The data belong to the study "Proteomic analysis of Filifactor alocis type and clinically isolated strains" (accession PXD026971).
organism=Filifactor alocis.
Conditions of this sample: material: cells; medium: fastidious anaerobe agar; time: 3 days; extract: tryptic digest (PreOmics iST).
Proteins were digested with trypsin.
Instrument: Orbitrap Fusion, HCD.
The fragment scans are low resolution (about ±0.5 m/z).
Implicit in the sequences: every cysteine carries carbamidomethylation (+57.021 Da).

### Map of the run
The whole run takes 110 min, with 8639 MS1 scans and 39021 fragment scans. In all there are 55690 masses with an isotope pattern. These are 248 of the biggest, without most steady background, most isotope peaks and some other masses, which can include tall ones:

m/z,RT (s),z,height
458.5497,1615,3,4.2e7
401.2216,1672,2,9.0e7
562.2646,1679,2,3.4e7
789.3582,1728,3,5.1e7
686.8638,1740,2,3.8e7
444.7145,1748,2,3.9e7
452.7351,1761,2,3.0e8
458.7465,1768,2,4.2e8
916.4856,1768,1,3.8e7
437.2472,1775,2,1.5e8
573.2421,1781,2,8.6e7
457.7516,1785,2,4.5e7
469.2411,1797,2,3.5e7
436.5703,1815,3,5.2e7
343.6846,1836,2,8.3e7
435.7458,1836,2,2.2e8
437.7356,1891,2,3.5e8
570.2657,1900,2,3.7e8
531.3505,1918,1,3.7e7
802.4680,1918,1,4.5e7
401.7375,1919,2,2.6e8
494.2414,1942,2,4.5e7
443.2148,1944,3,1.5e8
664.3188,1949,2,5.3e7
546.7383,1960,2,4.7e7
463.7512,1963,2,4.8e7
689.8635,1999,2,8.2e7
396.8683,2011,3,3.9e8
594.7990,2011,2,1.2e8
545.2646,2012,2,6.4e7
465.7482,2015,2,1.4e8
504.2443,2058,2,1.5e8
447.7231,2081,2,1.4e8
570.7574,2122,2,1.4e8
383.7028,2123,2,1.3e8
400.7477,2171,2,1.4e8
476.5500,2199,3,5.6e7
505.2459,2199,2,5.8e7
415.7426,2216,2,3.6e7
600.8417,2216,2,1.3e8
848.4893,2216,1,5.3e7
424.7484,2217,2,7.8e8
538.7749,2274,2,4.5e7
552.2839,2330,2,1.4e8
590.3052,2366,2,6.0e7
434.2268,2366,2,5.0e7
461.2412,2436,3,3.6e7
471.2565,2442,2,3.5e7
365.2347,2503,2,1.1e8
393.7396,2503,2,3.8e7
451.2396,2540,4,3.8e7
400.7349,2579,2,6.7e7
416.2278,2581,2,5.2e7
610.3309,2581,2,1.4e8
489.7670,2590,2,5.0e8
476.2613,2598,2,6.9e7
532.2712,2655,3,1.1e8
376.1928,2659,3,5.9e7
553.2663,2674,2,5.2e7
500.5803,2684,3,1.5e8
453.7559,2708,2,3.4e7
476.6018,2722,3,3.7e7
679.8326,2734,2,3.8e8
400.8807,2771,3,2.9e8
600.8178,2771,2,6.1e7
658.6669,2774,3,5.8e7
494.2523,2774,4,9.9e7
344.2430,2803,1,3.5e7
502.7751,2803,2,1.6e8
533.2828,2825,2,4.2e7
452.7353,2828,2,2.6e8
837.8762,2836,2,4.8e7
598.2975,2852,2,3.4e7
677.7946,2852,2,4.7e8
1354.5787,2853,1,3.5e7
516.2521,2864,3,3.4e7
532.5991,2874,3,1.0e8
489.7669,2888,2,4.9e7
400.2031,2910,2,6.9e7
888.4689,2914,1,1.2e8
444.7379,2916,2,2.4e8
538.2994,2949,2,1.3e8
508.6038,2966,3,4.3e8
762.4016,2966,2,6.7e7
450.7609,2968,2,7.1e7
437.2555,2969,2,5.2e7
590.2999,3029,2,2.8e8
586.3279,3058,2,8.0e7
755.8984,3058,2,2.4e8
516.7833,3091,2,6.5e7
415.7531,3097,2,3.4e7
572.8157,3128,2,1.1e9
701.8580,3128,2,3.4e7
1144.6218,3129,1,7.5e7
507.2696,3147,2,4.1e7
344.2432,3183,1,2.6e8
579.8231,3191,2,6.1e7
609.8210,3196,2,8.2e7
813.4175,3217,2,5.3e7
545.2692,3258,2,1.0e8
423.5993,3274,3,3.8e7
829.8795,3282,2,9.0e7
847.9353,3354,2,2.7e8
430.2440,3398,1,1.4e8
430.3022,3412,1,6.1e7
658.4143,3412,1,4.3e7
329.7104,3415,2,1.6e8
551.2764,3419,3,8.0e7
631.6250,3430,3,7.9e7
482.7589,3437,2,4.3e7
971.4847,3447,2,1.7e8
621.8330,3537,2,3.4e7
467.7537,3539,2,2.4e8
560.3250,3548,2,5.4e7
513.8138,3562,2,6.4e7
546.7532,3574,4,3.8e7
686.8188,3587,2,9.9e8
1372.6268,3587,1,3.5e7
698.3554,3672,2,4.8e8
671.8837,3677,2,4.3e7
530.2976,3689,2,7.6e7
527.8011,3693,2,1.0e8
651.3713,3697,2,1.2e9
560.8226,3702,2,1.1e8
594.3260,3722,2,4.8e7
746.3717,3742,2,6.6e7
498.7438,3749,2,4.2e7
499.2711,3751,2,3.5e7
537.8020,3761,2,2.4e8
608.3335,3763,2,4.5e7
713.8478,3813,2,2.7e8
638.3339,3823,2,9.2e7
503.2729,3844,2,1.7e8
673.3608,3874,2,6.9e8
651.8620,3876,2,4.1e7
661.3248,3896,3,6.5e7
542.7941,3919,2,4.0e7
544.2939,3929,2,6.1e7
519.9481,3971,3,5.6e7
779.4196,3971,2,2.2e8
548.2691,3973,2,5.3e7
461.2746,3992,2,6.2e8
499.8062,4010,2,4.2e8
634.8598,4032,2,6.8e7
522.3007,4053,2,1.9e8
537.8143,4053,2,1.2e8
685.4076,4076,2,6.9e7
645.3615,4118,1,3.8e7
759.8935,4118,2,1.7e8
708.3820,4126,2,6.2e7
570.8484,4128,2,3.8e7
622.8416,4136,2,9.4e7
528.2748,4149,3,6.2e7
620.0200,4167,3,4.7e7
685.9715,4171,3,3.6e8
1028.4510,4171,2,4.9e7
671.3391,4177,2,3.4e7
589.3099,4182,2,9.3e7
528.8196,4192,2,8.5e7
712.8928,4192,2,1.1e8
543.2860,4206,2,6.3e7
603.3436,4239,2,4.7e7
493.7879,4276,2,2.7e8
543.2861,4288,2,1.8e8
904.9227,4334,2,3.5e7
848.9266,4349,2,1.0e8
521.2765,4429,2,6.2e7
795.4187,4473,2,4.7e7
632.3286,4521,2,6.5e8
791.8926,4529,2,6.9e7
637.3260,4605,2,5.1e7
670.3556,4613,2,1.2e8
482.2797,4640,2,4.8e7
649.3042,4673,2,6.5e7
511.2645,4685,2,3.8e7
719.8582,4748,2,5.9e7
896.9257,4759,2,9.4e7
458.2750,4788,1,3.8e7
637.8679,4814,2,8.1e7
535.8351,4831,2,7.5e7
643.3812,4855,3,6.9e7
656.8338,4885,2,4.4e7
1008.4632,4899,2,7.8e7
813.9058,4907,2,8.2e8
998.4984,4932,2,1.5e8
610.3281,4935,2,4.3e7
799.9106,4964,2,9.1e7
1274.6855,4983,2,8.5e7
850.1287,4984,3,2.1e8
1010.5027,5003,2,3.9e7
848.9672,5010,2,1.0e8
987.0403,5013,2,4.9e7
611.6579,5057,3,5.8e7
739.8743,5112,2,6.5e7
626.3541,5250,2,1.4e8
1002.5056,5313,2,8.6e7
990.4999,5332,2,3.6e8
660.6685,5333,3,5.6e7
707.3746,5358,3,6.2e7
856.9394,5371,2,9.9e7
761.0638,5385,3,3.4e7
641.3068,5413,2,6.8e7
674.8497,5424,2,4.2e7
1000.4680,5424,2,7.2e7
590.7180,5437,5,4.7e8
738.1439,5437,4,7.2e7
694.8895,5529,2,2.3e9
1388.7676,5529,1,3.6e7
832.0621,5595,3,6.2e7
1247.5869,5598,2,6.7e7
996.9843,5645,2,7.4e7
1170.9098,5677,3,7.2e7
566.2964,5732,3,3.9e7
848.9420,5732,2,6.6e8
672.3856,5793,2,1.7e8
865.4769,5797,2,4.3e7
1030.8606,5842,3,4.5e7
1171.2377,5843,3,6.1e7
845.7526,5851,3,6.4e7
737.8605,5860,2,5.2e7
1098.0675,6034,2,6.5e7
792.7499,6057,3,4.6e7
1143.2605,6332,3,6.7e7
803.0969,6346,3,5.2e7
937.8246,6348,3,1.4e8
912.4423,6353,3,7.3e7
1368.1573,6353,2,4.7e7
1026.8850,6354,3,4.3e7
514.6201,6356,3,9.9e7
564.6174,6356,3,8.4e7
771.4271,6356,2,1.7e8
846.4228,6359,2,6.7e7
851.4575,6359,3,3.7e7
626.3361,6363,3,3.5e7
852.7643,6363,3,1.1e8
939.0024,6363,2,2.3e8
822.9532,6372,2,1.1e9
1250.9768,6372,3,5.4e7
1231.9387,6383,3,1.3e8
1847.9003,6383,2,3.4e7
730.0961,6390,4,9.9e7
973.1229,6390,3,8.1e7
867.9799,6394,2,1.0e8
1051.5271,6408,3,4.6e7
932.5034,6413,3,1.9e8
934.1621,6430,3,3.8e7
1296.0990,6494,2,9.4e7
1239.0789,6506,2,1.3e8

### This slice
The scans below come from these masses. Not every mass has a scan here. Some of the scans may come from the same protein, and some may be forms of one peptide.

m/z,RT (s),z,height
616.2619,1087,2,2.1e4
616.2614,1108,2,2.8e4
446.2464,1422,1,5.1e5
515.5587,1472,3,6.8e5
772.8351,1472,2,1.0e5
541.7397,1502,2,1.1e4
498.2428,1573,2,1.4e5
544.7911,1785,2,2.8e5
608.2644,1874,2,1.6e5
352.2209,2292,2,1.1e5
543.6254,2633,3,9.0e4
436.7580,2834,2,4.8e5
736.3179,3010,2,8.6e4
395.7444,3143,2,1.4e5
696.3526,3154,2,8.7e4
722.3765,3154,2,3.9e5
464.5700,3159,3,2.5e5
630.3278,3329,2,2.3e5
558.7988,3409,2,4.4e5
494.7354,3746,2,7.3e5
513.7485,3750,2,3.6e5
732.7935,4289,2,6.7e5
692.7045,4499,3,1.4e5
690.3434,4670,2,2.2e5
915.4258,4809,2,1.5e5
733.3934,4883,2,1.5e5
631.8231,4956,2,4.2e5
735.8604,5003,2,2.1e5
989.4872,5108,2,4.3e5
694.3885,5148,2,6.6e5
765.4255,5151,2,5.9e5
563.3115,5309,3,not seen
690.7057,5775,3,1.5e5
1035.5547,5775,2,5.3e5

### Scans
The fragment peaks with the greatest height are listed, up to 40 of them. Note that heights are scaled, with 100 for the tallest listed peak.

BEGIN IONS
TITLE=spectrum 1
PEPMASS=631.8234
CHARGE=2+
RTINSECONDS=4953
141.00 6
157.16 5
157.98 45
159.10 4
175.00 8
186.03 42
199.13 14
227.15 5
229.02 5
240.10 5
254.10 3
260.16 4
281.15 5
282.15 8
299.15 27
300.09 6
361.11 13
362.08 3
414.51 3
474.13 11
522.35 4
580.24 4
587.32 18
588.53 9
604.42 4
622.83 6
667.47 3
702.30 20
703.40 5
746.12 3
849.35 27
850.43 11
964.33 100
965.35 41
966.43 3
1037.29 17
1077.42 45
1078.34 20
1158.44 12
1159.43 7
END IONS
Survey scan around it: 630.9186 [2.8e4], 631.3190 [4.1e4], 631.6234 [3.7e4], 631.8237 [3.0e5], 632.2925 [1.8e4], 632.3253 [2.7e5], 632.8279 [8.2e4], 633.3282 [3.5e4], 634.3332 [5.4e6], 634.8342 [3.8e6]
What it could be: {"NAIDFDLLGER": 0.99}
Protein: Multifunctional fusion protein (rph, D6GPS1)
Marked peaks:
157.16 → y1-H2O+
157.98 → a2+
175.00 → y1+
186.03 → b2+
281.15 → b3-H2O+
282.15 → b3-NH3+
299.15 → b3+
361.11 → y3+
362.08 → y3+ isotope
474.13 → y4+
587.32 → y5+
622.83 → precursor-H2O++
702.30 → y6+
703.40 → y6+ isotope
849.35 → y7+
850.43 → y7+ isotope
964.33 → y8+
965.35 → y8+ isotope
1077.42 → y9+
1078.34 → y9+ isotope

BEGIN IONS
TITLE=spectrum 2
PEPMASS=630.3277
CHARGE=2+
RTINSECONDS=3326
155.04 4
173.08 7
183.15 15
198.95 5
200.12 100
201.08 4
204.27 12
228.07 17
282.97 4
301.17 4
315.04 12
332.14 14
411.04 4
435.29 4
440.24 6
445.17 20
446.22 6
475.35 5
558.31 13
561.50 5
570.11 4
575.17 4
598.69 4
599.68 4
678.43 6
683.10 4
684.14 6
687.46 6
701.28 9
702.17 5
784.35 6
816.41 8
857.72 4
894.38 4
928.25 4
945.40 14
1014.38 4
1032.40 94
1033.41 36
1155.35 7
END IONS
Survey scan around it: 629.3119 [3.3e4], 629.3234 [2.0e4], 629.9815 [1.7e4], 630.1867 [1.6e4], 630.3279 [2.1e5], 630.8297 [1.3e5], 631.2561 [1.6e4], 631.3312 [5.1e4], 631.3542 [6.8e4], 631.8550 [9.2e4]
What it could be: {"NISEEEILQGK": 0.99}
Protein: Peptidase M16 inactive domain protein (HMPREF0389_00298, D6GRU2)
Marked peaks:
200.12 → a2+
204.27 → y2+
228.07 → b2+
315.04 → b3+
332.14 → y3+
445.17 → y4+
446.22 → y4+ isotope
558.31 → y5+
684.14 → b6-H2O+
687.46 → y6+
816.41 → y7+
945.40 → y8+
1014.38 → y9-H2O+
1032.40 → y9+
1033.41 → y9+ isotope

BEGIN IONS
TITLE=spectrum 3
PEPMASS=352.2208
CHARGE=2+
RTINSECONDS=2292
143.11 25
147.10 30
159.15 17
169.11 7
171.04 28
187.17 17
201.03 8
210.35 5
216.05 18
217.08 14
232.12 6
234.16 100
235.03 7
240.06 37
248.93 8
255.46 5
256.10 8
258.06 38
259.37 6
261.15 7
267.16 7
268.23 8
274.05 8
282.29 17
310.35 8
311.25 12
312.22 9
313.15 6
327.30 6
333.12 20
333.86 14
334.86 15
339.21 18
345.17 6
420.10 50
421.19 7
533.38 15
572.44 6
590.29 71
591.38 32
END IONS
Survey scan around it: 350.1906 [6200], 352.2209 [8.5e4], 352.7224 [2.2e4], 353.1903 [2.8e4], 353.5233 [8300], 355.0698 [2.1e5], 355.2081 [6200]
What it could be: {"LGISVSK": 0.99}
Protein: Peptidase M16 inactive domain protein (HMPREF0389_00298, D6GRU2)
Marked peaks:
143.11 → a2+
147.10 → y1+
171.04 → b2+
216.05 → y2-H2O+
234.16 → y2+
256.10 → a3+
333.12 → y3+
420.10 → y4+
421.19 → y4+ isotope
533.38 → y5+
590.29 → y6+
591.38 → y6+ isotope

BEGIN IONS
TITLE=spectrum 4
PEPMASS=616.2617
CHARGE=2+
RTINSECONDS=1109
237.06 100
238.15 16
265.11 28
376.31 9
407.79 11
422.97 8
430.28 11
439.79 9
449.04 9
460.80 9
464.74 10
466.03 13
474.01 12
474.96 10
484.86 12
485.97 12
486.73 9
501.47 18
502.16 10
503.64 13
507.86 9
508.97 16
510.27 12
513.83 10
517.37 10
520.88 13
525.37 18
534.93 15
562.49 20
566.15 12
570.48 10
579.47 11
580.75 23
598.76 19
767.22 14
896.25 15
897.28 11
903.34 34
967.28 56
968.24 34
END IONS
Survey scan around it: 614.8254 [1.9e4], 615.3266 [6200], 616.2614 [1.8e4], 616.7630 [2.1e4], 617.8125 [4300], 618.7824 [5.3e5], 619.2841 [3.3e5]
What it could be: {"TYAEM[+15.9949]TQDEK": 0.90}
Protein: Multifunctional fusion protein (rph, D6GPS1)
Marked peaks:
237.06 → a2+
265.11 → b2+
502.16 → y4-NH3+
767.22 → y6+
896.25 → y7+
897.28 → y7+ isotope
967.28 → y8+
968.24 → y8+ isotope

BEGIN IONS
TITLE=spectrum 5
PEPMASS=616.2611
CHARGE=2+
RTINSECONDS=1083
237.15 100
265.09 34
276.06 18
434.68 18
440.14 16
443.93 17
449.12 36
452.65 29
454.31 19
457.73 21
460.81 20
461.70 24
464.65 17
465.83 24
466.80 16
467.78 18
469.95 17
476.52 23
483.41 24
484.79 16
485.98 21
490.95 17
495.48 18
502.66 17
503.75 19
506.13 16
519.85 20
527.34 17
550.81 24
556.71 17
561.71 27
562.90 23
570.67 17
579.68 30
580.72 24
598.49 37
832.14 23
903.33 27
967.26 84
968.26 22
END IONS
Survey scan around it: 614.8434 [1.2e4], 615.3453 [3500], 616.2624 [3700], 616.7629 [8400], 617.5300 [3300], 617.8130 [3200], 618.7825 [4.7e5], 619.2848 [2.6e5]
What it could be: {"TYAEM[+15.9949]TQDEK": 0.90}
Protein: Multifunctional fusion protein (rph, D6GPS1)
Marked peaks:
237.15 → a2+
265.09 → b2+
276.06 → y2+
449.12 → y7++
967.26 → y8+
968.26 → y8+ isotope

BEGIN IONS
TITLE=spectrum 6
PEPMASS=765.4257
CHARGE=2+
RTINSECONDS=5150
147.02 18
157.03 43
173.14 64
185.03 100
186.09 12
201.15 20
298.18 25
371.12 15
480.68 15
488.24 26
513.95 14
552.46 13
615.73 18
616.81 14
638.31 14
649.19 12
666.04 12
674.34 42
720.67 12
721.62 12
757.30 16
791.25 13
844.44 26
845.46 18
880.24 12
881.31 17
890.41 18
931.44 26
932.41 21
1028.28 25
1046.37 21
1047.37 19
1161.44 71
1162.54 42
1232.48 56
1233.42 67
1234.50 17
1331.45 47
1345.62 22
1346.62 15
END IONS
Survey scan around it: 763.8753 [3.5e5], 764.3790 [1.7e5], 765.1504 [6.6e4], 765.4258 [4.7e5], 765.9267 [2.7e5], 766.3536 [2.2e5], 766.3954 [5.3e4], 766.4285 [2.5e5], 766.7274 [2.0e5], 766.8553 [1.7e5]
What it could be: {"IAIADDSGLSVDILK": 0.99}
Protein: Multifunctional fusion protein (rph, D6GPS1)
Marked peaks:
147.02 → y1+
157.03 → a2+
185.03 → b2+
298.18 → b3+
488.24 → y4+
674.34 → y6+
757.30 → precursor-NH3++
844.44 → y8+
931.44 → y9+
1046.37 → y10+
1161.44 → y11+
1162.54 → y11+ isotope
1232.48 → y12+
1345.62 → y13+
1346.62 → y13+ isotope

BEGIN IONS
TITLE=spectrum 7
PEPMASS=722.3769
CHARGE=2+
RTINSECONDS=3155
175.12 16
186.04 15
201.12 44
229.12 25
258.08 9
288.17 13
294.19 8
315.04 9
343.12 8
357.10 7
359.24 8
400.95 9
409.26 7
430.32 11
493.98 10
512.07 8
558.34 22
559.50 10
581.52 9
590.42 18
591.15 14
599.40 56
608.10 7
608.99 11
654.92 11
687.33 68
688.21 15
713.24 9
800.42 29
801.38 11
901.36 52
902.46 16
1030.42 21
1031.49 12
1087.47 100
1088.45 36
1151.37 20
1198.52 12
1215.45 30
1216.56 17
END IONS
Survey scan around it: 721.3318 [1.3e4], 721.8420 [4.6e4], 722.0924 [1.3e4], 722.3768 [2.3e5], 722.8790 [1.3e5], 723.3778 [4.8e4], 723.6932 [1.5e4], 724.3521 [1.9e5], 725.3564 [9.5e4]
What it could be: {"VEQGETLEQAALR": 0.99}
Protein: Hydrolase, NUDIX family (HMPREF0389_01262, D6GT25)
Marked peaks:
175.12 → y1+
201.12 → a2+
229.12 → b2+
288.17 → y2+
357.10 → b3+
359.24 → y3+
400.95 → y7++
430.32 → y4+
558.34 → y5+
559.50 → y5+ isotope
599.40 → y11-H2O++
608.10 → y11++
687.33 → y6+
688.21 → y6+ isotope
713.24 → precursor-H2O++
800.42 → y7+
801.38 → y7+ isotope
901.36 → y8+
902.46 → y8+ isotope
1030.42 → y9+
1031.49 → y9+ isotope
1087.47 → y10+
1088.45 → y10+ isotope
1198.52 → y11-NH3+
1215.45 → y11+
1216.56 → y11+ isotope

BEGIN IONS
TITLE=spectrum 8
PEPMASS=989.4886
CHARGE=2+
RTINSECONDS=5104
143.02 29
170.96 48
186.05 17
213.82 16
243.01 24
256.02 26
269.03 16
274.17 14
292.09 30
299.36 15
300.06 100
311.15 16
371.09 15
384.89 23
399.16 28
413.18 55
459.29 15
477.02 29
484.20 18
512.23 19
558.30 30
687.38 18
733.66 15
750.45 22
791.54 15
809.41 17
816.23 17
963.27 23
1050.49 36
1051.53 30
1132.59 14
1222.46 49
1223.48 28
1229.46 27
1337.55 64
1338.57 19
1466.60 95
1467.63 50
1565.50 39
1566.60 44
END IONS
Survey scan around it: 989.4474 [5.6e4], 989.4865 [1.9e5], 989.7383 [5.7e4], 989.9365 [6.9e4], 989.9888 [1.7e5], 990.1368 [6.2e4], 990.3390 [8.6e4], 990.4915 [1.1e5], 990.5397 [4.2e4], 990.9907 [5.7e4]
What it could be: {"GIEIVEDGDSFEENALIK": 0.99}
Protein: Multifunctional fusion protein (rph, D6GPS1)
Marked peaks:
143.02 → a2+
170.96 → b2+
243.01 → y2-NH3+
300.06 → b3+
413.18 → b4+
484.20 → a5+
512.23 → b5+
558.30 → y5+
687.38 → y6+
733.66 → y13++
816.23 → y7+
963.27 → y8+
1050.49 → y9+
1051.53 → y9+ isotope
1222.46 → y11+
1223.48 → y11+ isotope
1337.55 → y12+
1338.57 → y12+ isotope
1466.60 → y13+
1467.63 → y13+ isotope
1565.50 → y14+
1566.60 → y14+ isotope

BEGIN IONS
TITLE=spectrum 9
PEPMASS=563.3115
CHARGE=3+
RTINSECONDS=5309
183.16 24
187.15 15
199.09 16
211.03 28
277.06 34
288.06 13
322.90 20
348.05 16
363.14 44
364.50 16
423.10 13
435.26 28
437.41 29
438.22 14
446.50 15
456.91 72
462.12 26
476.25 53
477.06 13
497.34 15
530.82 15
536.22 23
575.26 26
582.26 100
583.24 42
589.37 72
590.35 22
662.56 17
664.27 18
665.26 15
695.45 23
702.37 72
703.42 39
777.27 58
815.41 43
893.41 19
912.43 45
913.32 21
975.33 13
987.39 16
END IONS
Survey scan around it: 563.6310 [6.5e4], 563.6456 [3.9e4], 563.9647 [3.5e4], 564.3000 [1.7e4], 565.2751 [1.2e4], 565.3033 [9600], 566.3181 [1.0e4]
What it could be: {"VAHDIQLDTIFFLR": 0.99}
Protein: Peptidase M16 inactive domain protein (HMPREF0389_00298, D6GRU2)
Marked peaks:
288.06 → y2+
423.10 → b4+
435.26 → y3+
497.34 → b9++
536.22 → b5+
582.26 → y4+
583.24 → y4+ isotope
664.27 → b6+
695.45 → y5+
777.27 → b7+
893.41 → y7-H2O+

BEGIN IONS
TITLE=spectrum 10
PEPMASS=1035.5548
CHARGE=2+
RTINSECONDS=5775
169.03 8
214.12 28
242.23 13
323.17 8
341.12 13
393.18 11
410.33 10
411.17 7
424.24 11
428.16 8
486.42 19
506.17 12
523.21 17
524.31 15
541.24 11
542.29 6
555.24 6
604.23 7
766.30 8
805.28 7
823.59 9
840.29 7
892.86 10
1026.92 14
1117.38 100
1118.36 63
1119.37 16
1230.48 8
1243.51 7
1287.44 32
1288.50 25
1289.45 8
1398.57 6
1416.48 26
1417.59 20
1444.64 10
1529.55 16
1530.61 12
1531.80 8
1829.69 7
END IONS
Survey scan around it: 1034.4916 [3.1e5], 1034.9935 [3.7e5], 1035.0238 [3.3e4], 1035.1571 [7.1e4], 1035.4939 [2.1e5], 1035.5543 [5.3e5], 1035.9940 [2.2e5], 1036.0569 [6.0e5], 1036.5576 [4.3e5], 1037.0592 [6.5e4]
What it could be: {"QIVSLIEGIPFEEEPIEK": 0.99}
Protein: Multifunctional fusion protein (rph, D6GPS1)
Marked peaks:
214.12 → a2+
242.23 → b2+
323.17 → b3-H2O+
341.12 → b3+
410.33 → b4-H2O+
428.16 → b4+
486.42 → y4+
523.21 → b5-H2O+
541.24 → b5+
766.30 → b7-NH3+
840.29 → b8+
1117.38 → y9+
1118.36 → y9+ isotope
1230.48 → y10+
1287.44 → y11+
1288.50 → y11+ isotope
1398.57 → y12-H2O+
1416.48 → y12+
1417.59 → y12+ isotope
1529.55 → y13+
1530.61 → y13+ isotope

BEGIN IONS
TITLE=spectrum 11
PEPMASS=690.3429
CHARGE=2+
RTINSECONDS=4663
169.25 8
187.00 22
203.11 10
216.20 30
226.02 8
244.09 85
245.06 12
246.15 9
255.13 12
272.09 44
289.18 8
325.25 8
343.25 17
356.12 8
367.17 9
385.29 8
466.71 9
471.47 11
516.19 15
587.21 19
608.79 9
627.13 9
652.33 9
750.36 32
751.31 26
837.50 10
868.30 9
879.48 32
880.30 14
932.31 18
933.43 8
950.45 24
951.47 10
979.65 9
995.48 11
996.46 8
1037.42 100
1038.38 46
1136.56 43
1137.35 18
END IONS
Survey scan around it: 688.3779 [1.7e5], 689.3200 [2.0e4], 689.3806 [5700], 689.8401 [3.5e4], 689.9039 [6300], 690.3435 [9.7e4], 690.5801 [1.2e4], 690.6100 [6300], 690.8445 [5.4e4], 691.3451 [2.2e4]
What it could be: {"GWVSAEYAMLPR": 0.99}
Protein: Multifunctional fusion protein (rph, D6GPS1)
Marked peaks:
216.20 → a2+
226.02 → b2-H2O+
244.09 → b2+
255.13 → y2-NH3+
272.09 → y2+
325.25 → b3-H2O+
343.25 → b3+
367.17 → y3-H2O+
385.29 → y3+
516.19 → y4+
587.21 → y5+
750.36 → y6+
879.48 → y7+
880.30 → y7+ isotope
950.45 → y8+
951.47 → y8+ isotope
995.48 → b9+
996.46 → b9+ isotope
1037.42 → y9+
1038.38 → y9+ isotope
1136.56 → y10+

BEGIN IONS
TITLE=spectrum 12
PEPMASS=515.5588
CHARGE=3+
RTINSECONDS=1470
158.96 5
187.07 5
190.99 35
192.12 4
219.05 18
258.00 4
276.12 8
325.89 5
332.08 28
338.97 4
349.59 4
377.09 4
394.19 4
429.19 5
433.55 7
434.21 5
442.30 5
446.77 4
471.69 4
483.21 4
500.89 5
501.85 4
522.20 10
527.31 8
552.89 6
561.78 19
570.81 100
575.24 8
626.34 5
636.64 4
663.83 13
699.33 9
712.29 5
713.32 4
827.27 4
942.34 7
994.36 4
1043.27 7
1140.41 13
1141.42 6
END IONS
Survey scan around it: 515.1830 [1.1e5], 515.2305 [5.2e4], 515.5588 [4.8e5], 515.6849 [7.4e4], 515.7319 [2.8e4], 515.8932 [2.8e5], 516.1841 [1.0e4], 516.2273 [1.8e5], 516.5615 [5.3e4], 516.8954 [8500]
What it could be: {"FAGEPTDDHANNEK": 0.99}
Protein: Multifunctional fusion protein (rph, D6GPS1)
Marked peaks:
190.99 → a2+
219.05 → b2+
276.12 → y2+ or b3+
377.09 → a4+
471.69 → y8++
522.20 → y9++
561.78 → y10-H2O++
570.81 → y10++
575.24 → y5+
663.83 → y12++
699.33 → y13++
712.29 → y6+
827.27 → y7+
942.34 → y8+
1043.27 → y9+
1140.41 → y10+
1141.42 → y10+ isotope

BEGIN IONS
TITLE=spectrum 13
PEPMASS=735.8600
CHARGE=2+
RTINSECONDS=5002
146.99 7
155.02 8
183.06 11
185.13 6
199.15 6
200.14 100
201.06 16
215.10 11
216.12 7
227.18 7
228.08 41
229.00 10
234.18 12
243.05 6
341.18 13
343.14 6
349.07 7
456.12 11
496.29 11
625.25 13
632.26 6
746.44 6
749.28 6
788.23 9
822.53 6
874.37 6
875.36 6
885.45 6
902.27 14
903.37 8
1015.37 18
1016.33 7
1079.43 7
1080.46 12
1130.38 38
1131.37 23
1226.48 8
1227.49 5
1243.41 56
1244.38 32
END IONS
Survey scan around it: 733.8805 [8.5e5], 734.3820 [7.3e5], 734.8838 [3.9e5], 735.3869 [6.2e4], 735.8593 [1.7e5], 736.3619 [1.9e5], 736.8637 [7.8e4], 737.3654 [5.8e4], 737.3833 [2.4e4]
What it could be: {"NILDLNYEFDSK": 0.99}
Protein: Multifunctional fusion protein (rph, D6GPS1)
Marked peaks:
146.99 → y1+
200.14 → a2+
228.08 → b2+
234.18 → y2+
341.18 → b3+
349.07 → y3+
456.12 → b4+
496.29 → y4+
625.25 → y5+
788.23 → y6+
902.27 → y7+
903.37 → y7+ isotope
1015.37 → y8+
1016.33 → y8+ isotope
1130.38 → y9+
1131.37 → y9+ isotope
1226.48 → y10-NH3+
1227.49 → y10-NH3+ isotope
1243.41 → y10+
1244.38 → y10+ isotope

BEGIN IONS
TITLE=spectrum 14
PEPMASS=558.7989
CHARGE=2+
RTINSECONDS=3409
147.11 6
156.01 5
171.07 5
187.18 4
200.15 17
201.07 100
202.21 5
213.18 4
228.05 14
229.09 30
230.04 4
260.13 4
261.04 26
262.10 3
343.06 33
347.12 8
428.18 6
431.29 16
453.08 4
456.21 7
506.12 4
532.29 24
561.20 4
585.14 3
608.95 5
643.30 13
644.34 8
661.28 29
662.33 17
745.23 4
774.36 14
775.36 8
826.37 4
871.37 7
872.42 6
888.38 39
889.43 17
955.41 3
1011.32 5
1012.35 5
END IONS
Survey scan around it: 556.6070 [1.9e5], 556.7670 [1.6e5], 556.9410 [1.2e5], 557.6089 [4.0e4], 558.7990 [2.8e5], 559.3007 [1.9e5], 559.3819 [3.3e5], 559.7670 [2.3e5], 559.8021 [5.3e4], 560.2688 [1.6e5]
What it could be: {"DINIETGINK": 0.99}
Protein: Multifunctional fusion protein (rph, D6GPS1)
Marked peaks:
147.11 → y1+
201.07 → a2+
229.09 → b2+
261.04 → y2+
343.06 → b3+
428.18 → a4+
431.29 → y4+
456.21 → b4+
532.29 → y5+
585.14 → b5+
643.30 → y6-H2O+
661.28 → y6+
774.36 → y7+
775.36 → y7+ isotope
871.37 → y8-NH3+
888.38 → y8+
889.43 → y8+ isotope

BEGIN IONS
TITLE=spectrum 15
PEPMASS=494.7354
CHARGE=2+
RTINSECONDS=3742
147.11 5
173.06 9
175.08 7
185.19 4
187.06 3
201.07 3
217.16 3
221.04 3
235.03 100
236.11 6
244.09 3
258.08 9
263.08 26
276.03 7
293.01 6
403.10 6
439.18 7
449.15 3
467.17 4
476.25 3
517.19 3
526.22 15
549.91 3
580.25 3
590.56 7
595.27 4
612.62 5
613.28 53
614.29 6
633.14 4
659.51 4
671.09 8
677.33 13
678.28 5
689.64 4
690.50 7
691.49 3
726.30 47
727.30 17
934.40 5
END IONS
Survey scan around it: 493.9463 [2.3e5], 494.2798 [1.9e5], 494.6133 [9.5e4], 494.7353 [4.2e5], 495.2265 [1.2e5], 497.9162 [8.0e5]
What it could be: {"DFLSSYEK": 0.99}
Protein: Multifunctional fusion protein (rph, D6GPS1)
Marked peaks:
147.11 → y1+
235.03 → a2+
258.08 → y2-H2O+
263.08 → b2+
276.03 → y2+
439.18 → y3+
526.22 → y4+
595.27 → y5-H2O+
613.28 → y5+
614.29 → y5+ isotope
726.30 → y6+
727.30 → y6+ isotope

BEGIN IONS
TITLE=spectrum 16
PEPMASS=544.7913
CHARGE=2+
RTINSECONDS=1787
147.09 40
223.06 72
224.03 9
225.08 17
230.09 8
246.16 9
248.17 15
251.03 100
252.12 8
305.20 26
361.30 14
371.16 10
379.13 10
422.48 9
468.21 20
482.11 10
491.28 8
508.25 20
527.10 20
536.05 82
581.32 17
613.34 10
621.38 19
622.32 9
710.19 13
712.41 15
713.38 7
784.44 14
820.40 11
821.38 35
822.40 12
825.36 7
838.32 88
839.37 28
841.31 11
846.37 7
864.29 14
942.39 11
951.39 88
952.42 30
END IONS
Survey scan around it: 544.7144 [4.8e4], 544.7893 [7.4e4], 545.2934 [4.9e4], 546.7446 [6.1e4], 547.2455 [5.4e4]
What it could be: {"HLQELYGTK": 0.99}
Protein: Peptidase M16 inactive domain protein (HMPREF0389_00298, D6GRU2)
Marked peaks:
147.09 → y1+
223.06 → a2+
230.09 → y2-H2O+
248.17 → y2+
251.03 → b2+
305.20 → y3+
361.30 → b3-H2O+
379.13 → b3+
468.21 → y4+
491.28 → b4-NH3+
508.25 → b4+
536.05 → precursor-H2O++
581.32 → y5+
621.38 → b5+
622.32 → b5+ isotope
710.19 → y6+
784.44 → b6+
820.40 → y7-H2O+
821.38 → y7-NH3+
822.40 → y7-NH3+ isotope
838.32 → y7+
839.37 → y7+ isotope
841.31 → b7+
942.39 → b8+
951.39 → y8+
952.42 → y8+ isotope

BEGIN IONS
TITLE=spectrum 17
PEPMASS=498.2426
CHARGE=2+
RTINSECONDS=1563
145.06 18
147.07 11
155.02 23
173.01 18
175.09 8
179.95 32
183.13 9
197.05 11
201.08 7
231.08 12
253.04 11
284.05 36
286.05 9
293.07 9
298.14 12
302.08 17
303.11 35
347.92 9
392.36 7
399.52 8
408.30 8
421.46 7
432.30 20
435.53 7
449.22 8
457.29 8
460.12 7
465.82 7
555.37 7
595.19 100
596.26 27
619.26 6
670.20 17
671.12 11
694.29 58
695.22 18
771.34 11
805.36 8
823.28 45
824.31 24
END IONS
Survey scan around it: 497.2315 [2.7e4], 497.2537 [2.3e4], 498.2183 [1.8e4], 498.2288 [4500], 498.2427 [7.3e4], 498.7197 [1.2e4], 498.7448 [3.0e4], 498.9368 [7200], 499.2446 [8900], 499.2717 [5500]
What it could be: {"ATEVYEGAR": 0.95}
Protein: Cysteine desulfurase (sufS, D6GQX9)
Marked peaks:
145.06 → a2+
155.02 → b2-H2O+
173.01 → b2+
175.09 → y1+
284.05 → b3-H2O+
286.05 → y3-NH3+
298.14 → y5++
302.08 → b3+
303.11 → y3+
432.30 → y4+
595.19 → y5+
596.26 → y5+ isotope
694.29 → y6+
695.22 → y6+ isotope
805.36 → y7-H2O+
823.28 → y7+
824.31 → y7+ isotope

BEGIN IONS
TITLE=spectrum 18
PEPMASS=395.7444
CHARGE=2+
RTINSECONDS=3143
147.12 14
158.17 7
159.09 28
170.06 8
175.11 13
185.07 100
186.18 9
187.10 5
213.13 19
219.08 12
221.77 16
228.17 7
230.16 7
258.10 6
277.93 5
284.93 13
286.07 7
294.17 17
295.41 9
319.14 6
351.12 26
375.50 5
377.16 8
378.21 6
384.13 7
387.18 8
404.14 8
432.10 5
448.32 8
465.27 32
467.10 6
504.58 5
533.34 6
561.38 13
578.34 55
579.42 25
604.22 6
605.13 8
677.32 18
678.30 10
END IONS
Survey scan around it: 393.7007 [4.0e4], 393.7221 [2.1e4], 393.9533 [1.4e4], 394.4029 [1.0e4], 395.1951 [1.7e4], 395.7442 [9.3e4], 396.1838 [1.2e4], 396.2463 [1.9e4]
What it could be: {"LVINGFK": 0.99}
Protein: Peptidase M16 inactive domain protein (HMPREF0389_00298, D6GRU2)
Marked peaks:
147.12 → y1+
185.07 → a2+
213.13 → b2+
294.17 → y2+
351.12 → y3+
465.27 → y4+
561.38 → y5-NH3+
578.34 → y5+
579.42 → y5+ isotope
677.32 → y6+
678.30 → y6+ isotope

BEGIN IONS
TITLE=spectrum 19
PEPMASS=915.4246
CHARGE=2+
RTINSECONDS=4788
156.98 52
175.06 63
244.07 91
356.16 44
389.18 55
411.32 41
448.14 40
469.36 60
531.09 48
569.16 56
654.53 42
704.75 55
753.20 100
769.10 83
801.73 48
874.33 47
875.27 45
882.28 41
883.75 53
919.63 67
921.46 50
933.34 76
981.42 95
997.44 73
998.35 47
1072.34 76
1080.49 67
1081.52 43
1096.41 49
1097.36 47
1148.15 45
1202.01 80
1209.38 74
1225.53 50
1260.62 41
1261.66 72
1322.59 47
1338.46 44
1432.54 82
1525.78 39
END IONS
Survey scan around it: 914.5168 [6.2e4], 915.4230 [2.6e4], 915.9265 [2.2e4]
What it could be: no reliable match

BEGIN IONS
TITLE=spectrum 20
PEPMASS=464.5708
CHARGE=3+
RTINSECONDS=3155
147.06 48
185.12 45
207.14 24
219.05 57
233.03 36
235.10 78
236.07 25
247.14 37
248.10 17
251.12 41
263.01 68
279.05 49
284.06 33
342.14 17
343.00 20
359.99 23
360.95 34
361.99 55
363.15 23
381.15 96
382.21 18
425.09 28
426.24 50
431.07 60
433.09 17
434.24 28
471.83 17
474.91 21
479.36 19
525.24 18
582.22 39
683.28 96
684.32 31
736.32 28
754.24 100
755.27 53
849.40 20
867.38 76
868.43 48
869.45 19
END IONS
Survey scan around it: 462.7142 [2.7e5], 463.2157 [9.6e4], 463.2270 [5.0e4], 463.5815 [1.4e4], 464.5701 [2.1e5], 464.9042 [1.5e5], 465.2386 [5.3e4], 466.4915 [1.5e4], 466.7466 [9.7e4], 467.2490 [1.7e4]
What it could be: {"YDFVLATSNPHK": 0.99}
Protein: Multifunctional fusion protein (rph, D6GPS1)
Marked peaks:
147.06 → y1+
251.12 → a2+
279.05 → b2+
284.06 → y2+
342.14 → y6++
381.15 → y3+
382.21 → y3+ isotope
426.24 → b3+
434.24 → y8++
474.91 → y9-H2O++
525.24 → b4+
582.22 → y5+
683.28 → y6+
684.32 → y6+ isotope
736.32 → y7-H2O+
754.24 → y7+
755.27 → y7+ isotope
849.40 → y8-H2O+
867.38 → y8+
868.43 → y8+ isotope

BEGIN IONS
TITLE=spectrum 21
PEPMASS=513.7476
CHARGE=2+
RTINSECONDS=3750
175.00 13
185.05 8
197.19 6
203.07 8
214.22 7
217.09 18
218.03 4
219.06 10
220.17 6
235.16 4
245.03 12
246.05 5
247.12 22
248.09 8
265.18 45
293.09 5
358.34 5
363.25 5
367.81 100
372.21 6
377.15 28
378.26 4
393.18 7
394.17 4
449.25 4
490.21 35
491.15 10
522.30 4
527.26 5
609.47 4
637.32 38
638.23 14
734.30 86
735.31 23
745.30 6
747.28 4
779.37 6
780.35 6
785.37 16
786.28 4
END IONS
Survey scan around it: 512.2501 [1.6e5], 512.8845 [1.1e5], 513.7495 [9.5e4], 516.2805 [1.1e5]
What it could be: {"EYPFLSDR": 0.95}
Protein: Cysteine desulfurase (sufS, D6GQX9)
Marked peaks:
175.00 → y1+
265.18 → a2+
293.09 → b2+
367.81 → y6++
372.21 → b3-H2O+
377.15 → y3+
378.26 → y3+ isotope
449.25 → y7++
490.21 → y4+
491.15 → y4+ isotope
637.32 → y5+
638.23 → y5+ isotope
734.30 → y6+
735.31 → y6+ isotope

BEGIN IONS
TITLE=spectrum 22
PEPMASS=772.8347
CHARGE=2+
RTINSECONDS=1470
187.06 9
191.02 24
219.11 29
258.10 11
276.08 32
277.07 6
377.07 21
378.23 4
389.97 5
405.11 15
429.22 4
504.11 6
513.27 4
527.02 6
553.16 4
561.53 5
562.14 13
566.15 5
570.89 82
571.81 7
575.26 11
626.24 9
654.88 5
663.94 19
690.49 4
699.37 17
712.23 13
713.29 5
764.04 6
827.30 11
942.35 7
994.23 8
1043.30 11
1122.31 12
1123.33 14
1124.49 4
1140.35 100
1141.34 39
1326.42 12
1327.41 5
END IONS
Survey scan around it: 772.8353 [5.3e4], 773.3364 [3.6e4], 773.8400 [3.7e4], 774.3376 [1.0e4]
The same neutral mass as scan 12, at another charge and at about the same time. Shared peaks include scan 12's y5+, y6+, y7+, y9+, y10+, y10++, y12++ and y13++.
What it could be: {"FAGEPTDDHANNEK": 0.99}
Protein: Multifunctional fusion protein (rph, D6GPS1)
Marked peaks:
191.02 → a2+
219.11 → b2+
258.10 → b3-H2O+ or y2-H2O+
276.08 → y2+ or b3+
377.07 → a4+
405.11 → b4+
504.11 → y4+
513.27 → y9-H2O++
562.14 → y10-H2O++ or y10-NH3++
570.89 → y10++
575.26 → y5+
626.24 → y11-H2O++ or b12-H2O++
654.88 → y12-H2O++
663.94 → y12++
699.37 → y13++
712.23 → y6+
713.29 → y6+ isotope
827.30 → y7+
1043.30 → y9+
1123.33 → y10-NH3+
1124.49 → y10-NH3+ isotope
1140.35 → y10+
1141.34 → y10+ isotope
1326.42 → y12+
1327.41 → y12+ isotope

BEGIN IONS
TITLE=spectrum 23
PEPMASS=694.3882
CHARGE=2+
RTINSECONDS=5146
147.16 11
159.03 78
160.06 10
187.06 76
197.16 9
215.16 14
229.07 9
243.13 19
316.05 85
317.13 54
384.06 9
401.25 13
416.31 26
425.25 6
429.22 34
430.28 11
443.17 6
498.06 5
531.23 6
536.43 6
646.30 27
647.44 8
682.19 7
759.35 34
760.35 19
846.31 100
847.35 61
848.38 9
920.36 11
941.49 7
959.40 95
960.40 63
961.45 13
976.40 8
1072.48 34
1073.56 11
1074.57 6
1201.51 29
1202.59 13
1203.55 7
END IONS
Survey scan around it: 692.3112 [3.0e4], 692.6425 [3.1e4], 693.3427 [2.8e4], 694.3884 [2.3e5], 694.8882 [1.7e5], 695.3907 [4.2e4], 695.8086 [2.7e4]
What it could be: {"SVEILSLDDVGLK": 0.99}
Protein: Multifunctional fusion protein (rph, D6GPS1)
Marked peaks:
147.16 → y1+
159.03 → a2+
187.06 → b2+
243.13 → y2-NH3+
316.05 → b3+
401.25 → a4+
416.31 → y4+
429.22 → b4+
430.28 → b4+ isotope
531.23 → y5+
646.30 → y6+
647.44 → y6+ isotope
759.35 → y7+
760.35 → y7+ isotope
846.31 → y8+
847.35 → y8+ isotope
941.49 → y9-H2O+
959.40 → y9+
960.40 → y9+ isotope
1072.48 → y10+
1073.56 → y10+ isotope
1201.51 → y11+
1202.59 → y11+ isotope

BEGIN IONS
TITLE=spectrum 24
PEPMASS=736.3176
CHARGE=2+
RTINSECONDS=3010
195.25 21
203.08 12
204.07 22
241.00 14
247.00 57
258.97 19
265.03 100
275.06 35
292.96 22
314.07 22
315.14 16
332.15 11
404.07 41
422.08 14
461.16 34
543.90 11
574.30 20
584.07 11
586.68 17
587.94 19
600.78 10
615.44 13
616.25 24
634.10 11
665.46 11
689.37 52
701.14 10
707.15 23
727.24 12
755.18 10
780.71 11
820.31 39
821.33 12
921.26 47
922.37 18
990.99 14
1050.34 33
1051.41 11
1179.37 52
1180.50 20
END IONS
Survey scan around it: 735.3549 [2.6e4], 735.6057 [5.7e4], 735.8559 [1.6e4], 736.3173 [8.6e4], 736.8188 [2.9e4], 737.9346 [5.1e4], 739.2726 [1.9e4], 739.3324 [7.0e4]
What it could be: {"EYEETMDIEQGK": 0.99}
Protein: Peptidase M16 inactive domain protein (HMPREF0389_00298, D6GRU2)
Marked peaks:
204.07 → y2+
265.03 → a2+
275.06 → b2-H2O+
292.96 → b2+
314.07 → y3-H2O+
332.15 → y3+
404.07 → b3-H2O+
422.08 → b3+
461.16 → y4+
574.30 → y5+
634.10 → b5-H2O+
689.37 → y6+
727.24 → precursor-H2O++
755.18 → a6+
820.31 → y7+
821.33 → y7+ isotope
921.26 → y8+
922.37 → y8+ isotope
1050.34 → y9+
1051.41 → y9+ isotope
1179.37 → y10+
1180.50 → y10+ isotope

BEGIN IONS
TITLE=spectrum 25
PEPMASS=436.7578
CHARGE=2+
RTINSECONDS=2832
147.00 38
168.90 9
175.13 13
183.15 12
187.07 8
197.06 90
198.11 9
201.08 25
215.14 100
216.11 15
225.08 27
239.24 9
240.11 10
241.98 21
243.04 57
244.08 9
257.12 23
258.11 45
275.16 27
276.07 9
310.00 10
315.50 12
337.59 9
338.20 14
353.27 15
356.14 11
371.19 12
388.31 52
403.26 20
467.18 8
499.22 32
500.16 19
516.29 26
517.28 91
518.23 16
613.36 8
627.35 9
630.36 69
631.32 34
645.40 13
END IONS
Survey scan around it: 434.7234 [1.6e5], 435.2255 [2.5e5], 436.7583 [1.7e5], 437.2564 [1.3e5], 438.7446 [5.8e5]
What it could be: {"EIIELQK": 0.90}
Protein: Multifunctional fusion protein (rph, D6GPS1)
Marked peaks:
147.00 → y1+
215.14 → a2+
225.08 → b2-H2O+
243.04 → b2+
257.12 → y2-H2O+
258.11 → y2-NH3+
275.16 → y2+
338.20 → b3-H2O+
356.14 → b3+
371.19 → y3-NH3+
388.31 → y3+
467.18 → b4-H2O+
517.28 → y4+
518.23 → y4+ isotope
613.36 → y5-NH3+
630.36 → y5+
631.32 → y5+ isotope

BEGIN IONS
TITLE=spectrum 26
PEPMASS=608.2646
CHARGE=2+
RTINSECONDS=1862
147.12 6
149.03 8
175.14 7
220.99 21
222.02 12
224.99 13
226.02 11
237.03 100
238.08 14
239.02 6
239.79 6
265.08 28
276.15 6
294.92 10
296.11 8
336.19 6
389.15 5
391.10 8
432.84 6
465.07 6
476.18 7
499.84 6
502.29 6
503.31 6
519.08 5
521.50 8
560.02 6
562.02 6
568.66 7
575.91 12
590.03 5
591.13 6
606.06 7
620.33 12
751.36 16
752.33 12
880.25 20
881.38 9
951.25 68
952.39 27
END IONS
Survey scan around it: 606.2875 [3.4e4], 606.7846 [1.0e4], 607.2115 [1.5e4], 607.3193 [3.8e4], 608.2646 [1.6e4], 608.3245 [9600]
Against scan 5, this peptide measures about 15.99 Da lighter. Recurring here: scan 5's b2+ and y2+. Shifted by that mass: that scan's y8+ to 951.25.
What it could be: {"TYAEMTQDEK": 0.99}
Protein: Multifunctional fusion protein (rph, D6GPS1)
Marked peaks:
147.12 → y1+
237.03 → a2+
265.08 → b2+
276.15 → y2+
336.19 → b3+
391.10 → y3+
465.07 → b4+
476.18 → y8++
502.29 → y4-NH3+
519.08 → y4+
620.33 → y5+
751.36 → y6+
880.25 → y7+
881.38 → y7+ isotope
951.25 → y8+
952.39 → y8+ isotope

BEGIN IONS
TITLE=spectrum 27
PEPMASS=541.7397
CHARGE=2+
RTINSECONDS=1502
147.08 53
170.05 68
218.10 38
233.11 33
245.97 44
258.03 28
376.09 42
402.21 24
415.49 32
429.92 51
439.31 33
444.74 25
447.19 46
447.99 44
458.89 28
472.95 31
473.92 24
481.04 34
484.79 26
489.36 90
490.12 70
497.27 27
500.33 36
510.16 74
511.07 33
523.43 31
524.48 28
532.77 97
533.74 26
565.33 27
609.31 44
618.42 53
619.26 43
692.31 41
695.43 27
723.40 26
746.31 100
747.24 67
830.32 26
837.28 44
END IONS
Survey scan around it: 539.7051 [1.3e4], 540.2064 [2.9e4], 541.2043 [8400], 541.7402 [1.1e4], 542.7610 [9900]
What it could be: {"NMNHFYEK": 0.95}
Protein: Multifunctional fusion protein (rph, D6GPS1)
Marked peaks:
147.08 → y1+
218.10 → a2+
245.97 → b2+
258.03 → y2-H2O+
439.31 → y3+
484.79 → y7++
497.27 → b4+
532.77 → precursor-H2O++
723.40 → y5+
837.28 → y6+

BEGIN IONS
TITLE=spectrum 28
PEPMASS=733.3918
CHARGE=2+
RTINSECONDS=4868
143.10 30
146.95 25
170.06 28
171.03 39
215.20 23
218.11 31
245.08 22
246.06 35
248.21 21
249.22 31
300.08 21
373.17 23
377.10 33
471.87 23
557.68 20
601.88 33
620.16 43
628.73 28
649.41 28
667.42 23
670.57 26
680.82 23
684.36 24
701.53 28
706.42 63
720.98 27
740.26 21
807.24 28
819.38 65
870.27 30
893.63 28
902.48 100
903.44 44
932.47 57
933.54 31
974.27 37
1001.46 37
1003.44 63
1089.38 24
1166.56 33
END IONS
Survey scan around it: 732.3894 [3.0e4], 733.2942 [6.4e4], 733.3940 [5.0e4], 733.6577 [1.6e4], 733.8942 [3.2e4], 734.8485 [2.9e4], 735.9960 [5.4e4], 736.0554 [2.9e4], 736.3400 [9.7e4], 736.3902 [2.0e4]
What it could be: {"GIEYAILTDEITK": 0.99}
Protein: Bro-N domain-containing protein (HMPREF0389_00153, D6GRE8)
Marked peaks:
143.10 → a2+
146.95 → y1+
171.03 → b2+
248.21 → y2+
300.08 → b3+
706.42 → y6+
819.38 → y7+
932.47 → y8+
933.54 → y8+ isotope
1003.44 → y9+
1166.56 → y10+

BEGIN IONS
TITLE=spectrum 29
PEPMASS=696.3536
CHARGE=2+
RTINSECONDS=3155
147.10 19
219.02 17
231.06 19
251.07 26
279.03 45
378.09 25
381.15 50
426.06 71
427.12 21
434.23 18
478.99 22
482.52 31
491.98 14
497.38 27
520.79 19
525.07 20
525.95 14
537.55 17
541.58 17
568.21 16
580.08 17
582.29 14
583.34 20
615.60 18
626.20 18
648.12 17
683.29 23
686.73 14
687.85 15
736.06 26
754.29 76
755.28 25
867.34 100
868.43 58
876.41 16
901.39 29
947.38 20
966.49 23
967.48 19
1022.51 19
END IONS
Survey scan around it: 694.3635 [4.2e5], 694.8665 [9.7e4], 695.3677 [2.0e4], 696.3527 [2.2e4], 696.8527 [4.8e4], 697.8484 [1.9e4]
Same neutral mass as scan 20, at another charge and at about the same time. Shared peaks include that scan's b4+, y1+, y3+, y5+, y6+, y7+, y8+ and y8++.
What it could be: {"YDFVLATSNPHK": 0.99}
Protein: Multifunctional fusion protein (rph, D6GPS1)
Marked peaks:
147.10 → y1+
251.07 → a2+
279.03 → b2+
381.15 → y3+
426.06 → b3+
427.12 → b3+ isotope
434.23 → y8++
525.07 → b4+
582.29 → y5+
683.29 → y6+
754.29 → y7+
755.28 → y7+ isotope
867.34 → y8+
868.43 → y8+ isotope
966.49 → y9+

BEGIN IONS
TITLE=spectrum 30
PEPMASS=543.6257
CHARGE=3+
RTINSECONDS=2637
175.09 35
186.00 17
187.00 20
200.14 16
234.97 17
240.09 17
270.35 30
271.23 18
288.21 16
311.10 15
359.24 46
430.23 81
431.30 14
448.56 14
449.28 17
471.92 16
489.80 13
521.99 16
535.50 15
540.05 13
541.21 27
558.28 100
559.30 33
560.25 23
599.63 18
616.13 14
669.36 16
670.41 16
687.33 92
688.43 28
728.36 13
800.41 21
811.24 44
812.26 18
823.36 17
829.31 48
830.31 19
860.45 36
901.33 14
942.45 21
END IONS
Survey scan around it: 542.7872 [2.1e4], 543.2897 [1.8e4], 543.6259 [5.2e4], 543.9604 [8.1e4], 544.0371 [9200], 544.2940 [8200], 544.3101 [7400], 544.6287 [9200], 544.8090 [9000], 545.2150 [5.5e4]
Relative to scan 7, the neutral mass is about 185.12 Da heavier. The peaks in common include that scan's y1+, y2+, y3+, y4+, y5+, y6+, y7+ and y8+.
What it could be: {"GKVEQGETLEQAALR": 0.99}
Protein: Hydrolase, NUDIX family (HMPREF0389_01262, D6GT25)
Marked peaks:
175.09 → y1+
186.00 → b2+
288.21 → y2+
359.24 → y3+
430.23 → y4+
431.30 → y4+ isotope
471.92 → b9++
558.28 → y5+
559.30 → y5+ isotope
669.36 → y6-H2O+
687.33 → y6+
688.43 → y6+ isotope
728.36 → b7+
800.41 → y7+
829.31 → b8+
830.31 → b8+ isotope
901.33 → y8+
942.45 → b9+

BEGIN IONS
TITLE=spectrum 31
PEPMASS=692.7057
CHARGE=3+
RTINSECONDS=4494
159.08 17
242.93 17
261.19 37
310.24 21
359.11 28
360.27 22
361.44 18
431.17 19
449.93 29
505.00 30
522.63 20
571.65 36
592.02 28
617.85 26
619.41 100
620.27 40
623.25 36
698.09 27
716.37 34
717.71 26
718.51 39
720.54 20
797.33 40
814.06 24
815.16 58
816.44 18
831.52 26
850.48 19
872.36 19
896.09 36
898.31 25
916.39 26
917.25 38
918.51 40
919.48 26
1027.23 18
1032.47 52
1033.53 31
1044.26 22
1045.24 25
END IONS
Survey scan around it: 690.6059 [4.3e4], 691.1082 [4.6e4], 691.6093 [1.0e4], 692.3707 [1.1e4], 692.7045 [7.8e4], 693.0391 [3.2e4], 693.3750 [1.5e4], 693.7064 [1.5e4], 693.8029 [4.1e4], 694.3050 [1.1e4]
What it could be: {"ELSRDDVTQNSLVPYVLK": 0.99}
Protein: Peptidase M16 inactive domain protein (HMPREF0389_00298, D6GRU2)
Marked peaks:
310.24 → y5++
359.11 → y3+
522.63 → b9++
619.41 → y5+
620.27 → y5+ isotope
623.25 → b11++
716.37 → b6+
718.51 → y6+
720.54 → b13-H2O++
797.33 → b7-H2O+
815.16 → b7+
831.52 → y7+
850.48 → b15-H2O++
898.31 → b8-H2O+
916.39 → b8+
917.25 → y16++
918.51 → y8+
919.48 → y8+ isotope
1032.47 → y9+
1033.53 → y9+ isotope
1044.26 → b9+

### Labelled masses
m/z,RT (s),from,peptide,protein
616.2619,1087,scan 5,TYAEM[+15.9949]TQDEK,rph
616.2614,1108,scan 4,TYAEM[+15.9949]TQDEK,rph
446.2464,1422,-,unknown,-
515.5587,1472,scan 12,FAGEPTDDHANNEK,rph
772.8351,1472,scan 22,FAGEPTDDHANNEK,rph
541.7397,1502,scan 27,NMNHFYEK,rph
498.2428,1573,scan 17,ATEVYEGAR,sufS
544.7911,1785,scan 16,HLQELYGTK,Peptidase M16 inactive domain protein (D6GRU2)
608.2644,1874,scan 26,TYAEMTQDEK,rph
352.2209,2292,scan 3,LGISVSK,Peptidase M16 inactive domain protein (D6GRU2)
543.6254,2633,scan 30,GKVEQGETLEQAALR,"Hydrolase, NUDIX family (D6GT25)"
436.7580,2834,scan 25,EIIELQK,rph
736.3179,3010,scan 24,EYEETMDIEQGK,Peptidase M16 inactive domain protein (D6GRU2)
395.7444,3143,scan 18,LVINGFK,Peptidase M16 inactive domain protein (D6GRU2)
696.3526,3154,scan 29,YDFVLATSNPHK,rph
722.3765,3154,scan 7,VEQGETLEQAALR,"Hydrolase, NUDIX family (D6GT25)"
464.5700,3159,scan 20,YDFVLATSNPHK,rph
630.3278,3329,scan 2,NISEEEILQGK,Peptidase M16 inactive domain protein (D6GRU2)
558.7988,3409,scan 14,DINIETGINK,rph
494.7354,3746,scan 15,DFLSSYEK,rph
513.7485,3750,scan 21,EYPFLSDR,sufS
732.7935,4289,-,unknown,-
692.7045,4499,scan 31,ELSRDDVTQNSLVPYVLK,Peptidase M16 inactive domain protein (D6GRU2)
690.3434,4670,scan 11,GWVSAEYAMLPR,rph
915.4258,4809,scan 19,unknown,-
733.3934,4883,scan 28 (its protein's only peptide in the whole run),GIEYAILTDEITK,Bro-N domain-containing protein (D6GRE8) (rests on one peptide)
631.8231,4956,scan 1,NAIDFDLLGER,rph
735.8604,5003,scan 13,NILDLNYEFDSK,rph
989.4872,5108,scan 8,GIEIVEDGDSFEENALIK,rph
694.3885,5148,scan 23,SVEILSLDDVGLK,rph
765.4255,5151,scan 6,IAIADDSGLSVDILK,rph
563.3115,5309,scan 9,VAHDIQLDTIFFLR,Peptidase M16 inactive domain protein (D6GRU2)
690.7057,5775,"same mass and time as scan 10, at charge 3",QIVSLIEGIPFEEEPIEK,rph
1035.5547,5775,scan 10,QIVSLIEGIPFEEEPIEK,rph

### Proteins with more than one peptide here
- Scans 1, 4, 5, 6, 8, 10, 11, 12, 13, 14, 15, 20, 22, 23, 25, 26, 27 and 29: 14 peptides of Multifunctional fusion protein (rph, D6GPS1). These scans cover residues 9-18, 53-64, 96-106, 167-178, 223-229, 235-252, 261-268, 274-285, 297-327, 338-352, 362-375, 440-449 and 461-468 of its 471 residues.
- Scans 2, 3, 9, 16, 18, 24 and 31: 7 peptides of Peptidase M16 inactive domain protein (HMPREF0389_00298, D6GRU2). These scans cover residues 34-51, 66-81, 244-255, 343-353, 355-361 and 404-417 of its 427 residues.
- Scans 7 and 30: 2 peptides of Hydrolase, NUDIX family (HMPREF0389_01262, D6GT25). These scans cover residues 23-37 of its 137 residues.
- Scans 17 and 21: 2 peptides of Cysteine desulfurase (sufS, D6GQX9). These scans cover residues 12-19 and 65-73 of its 410 residues.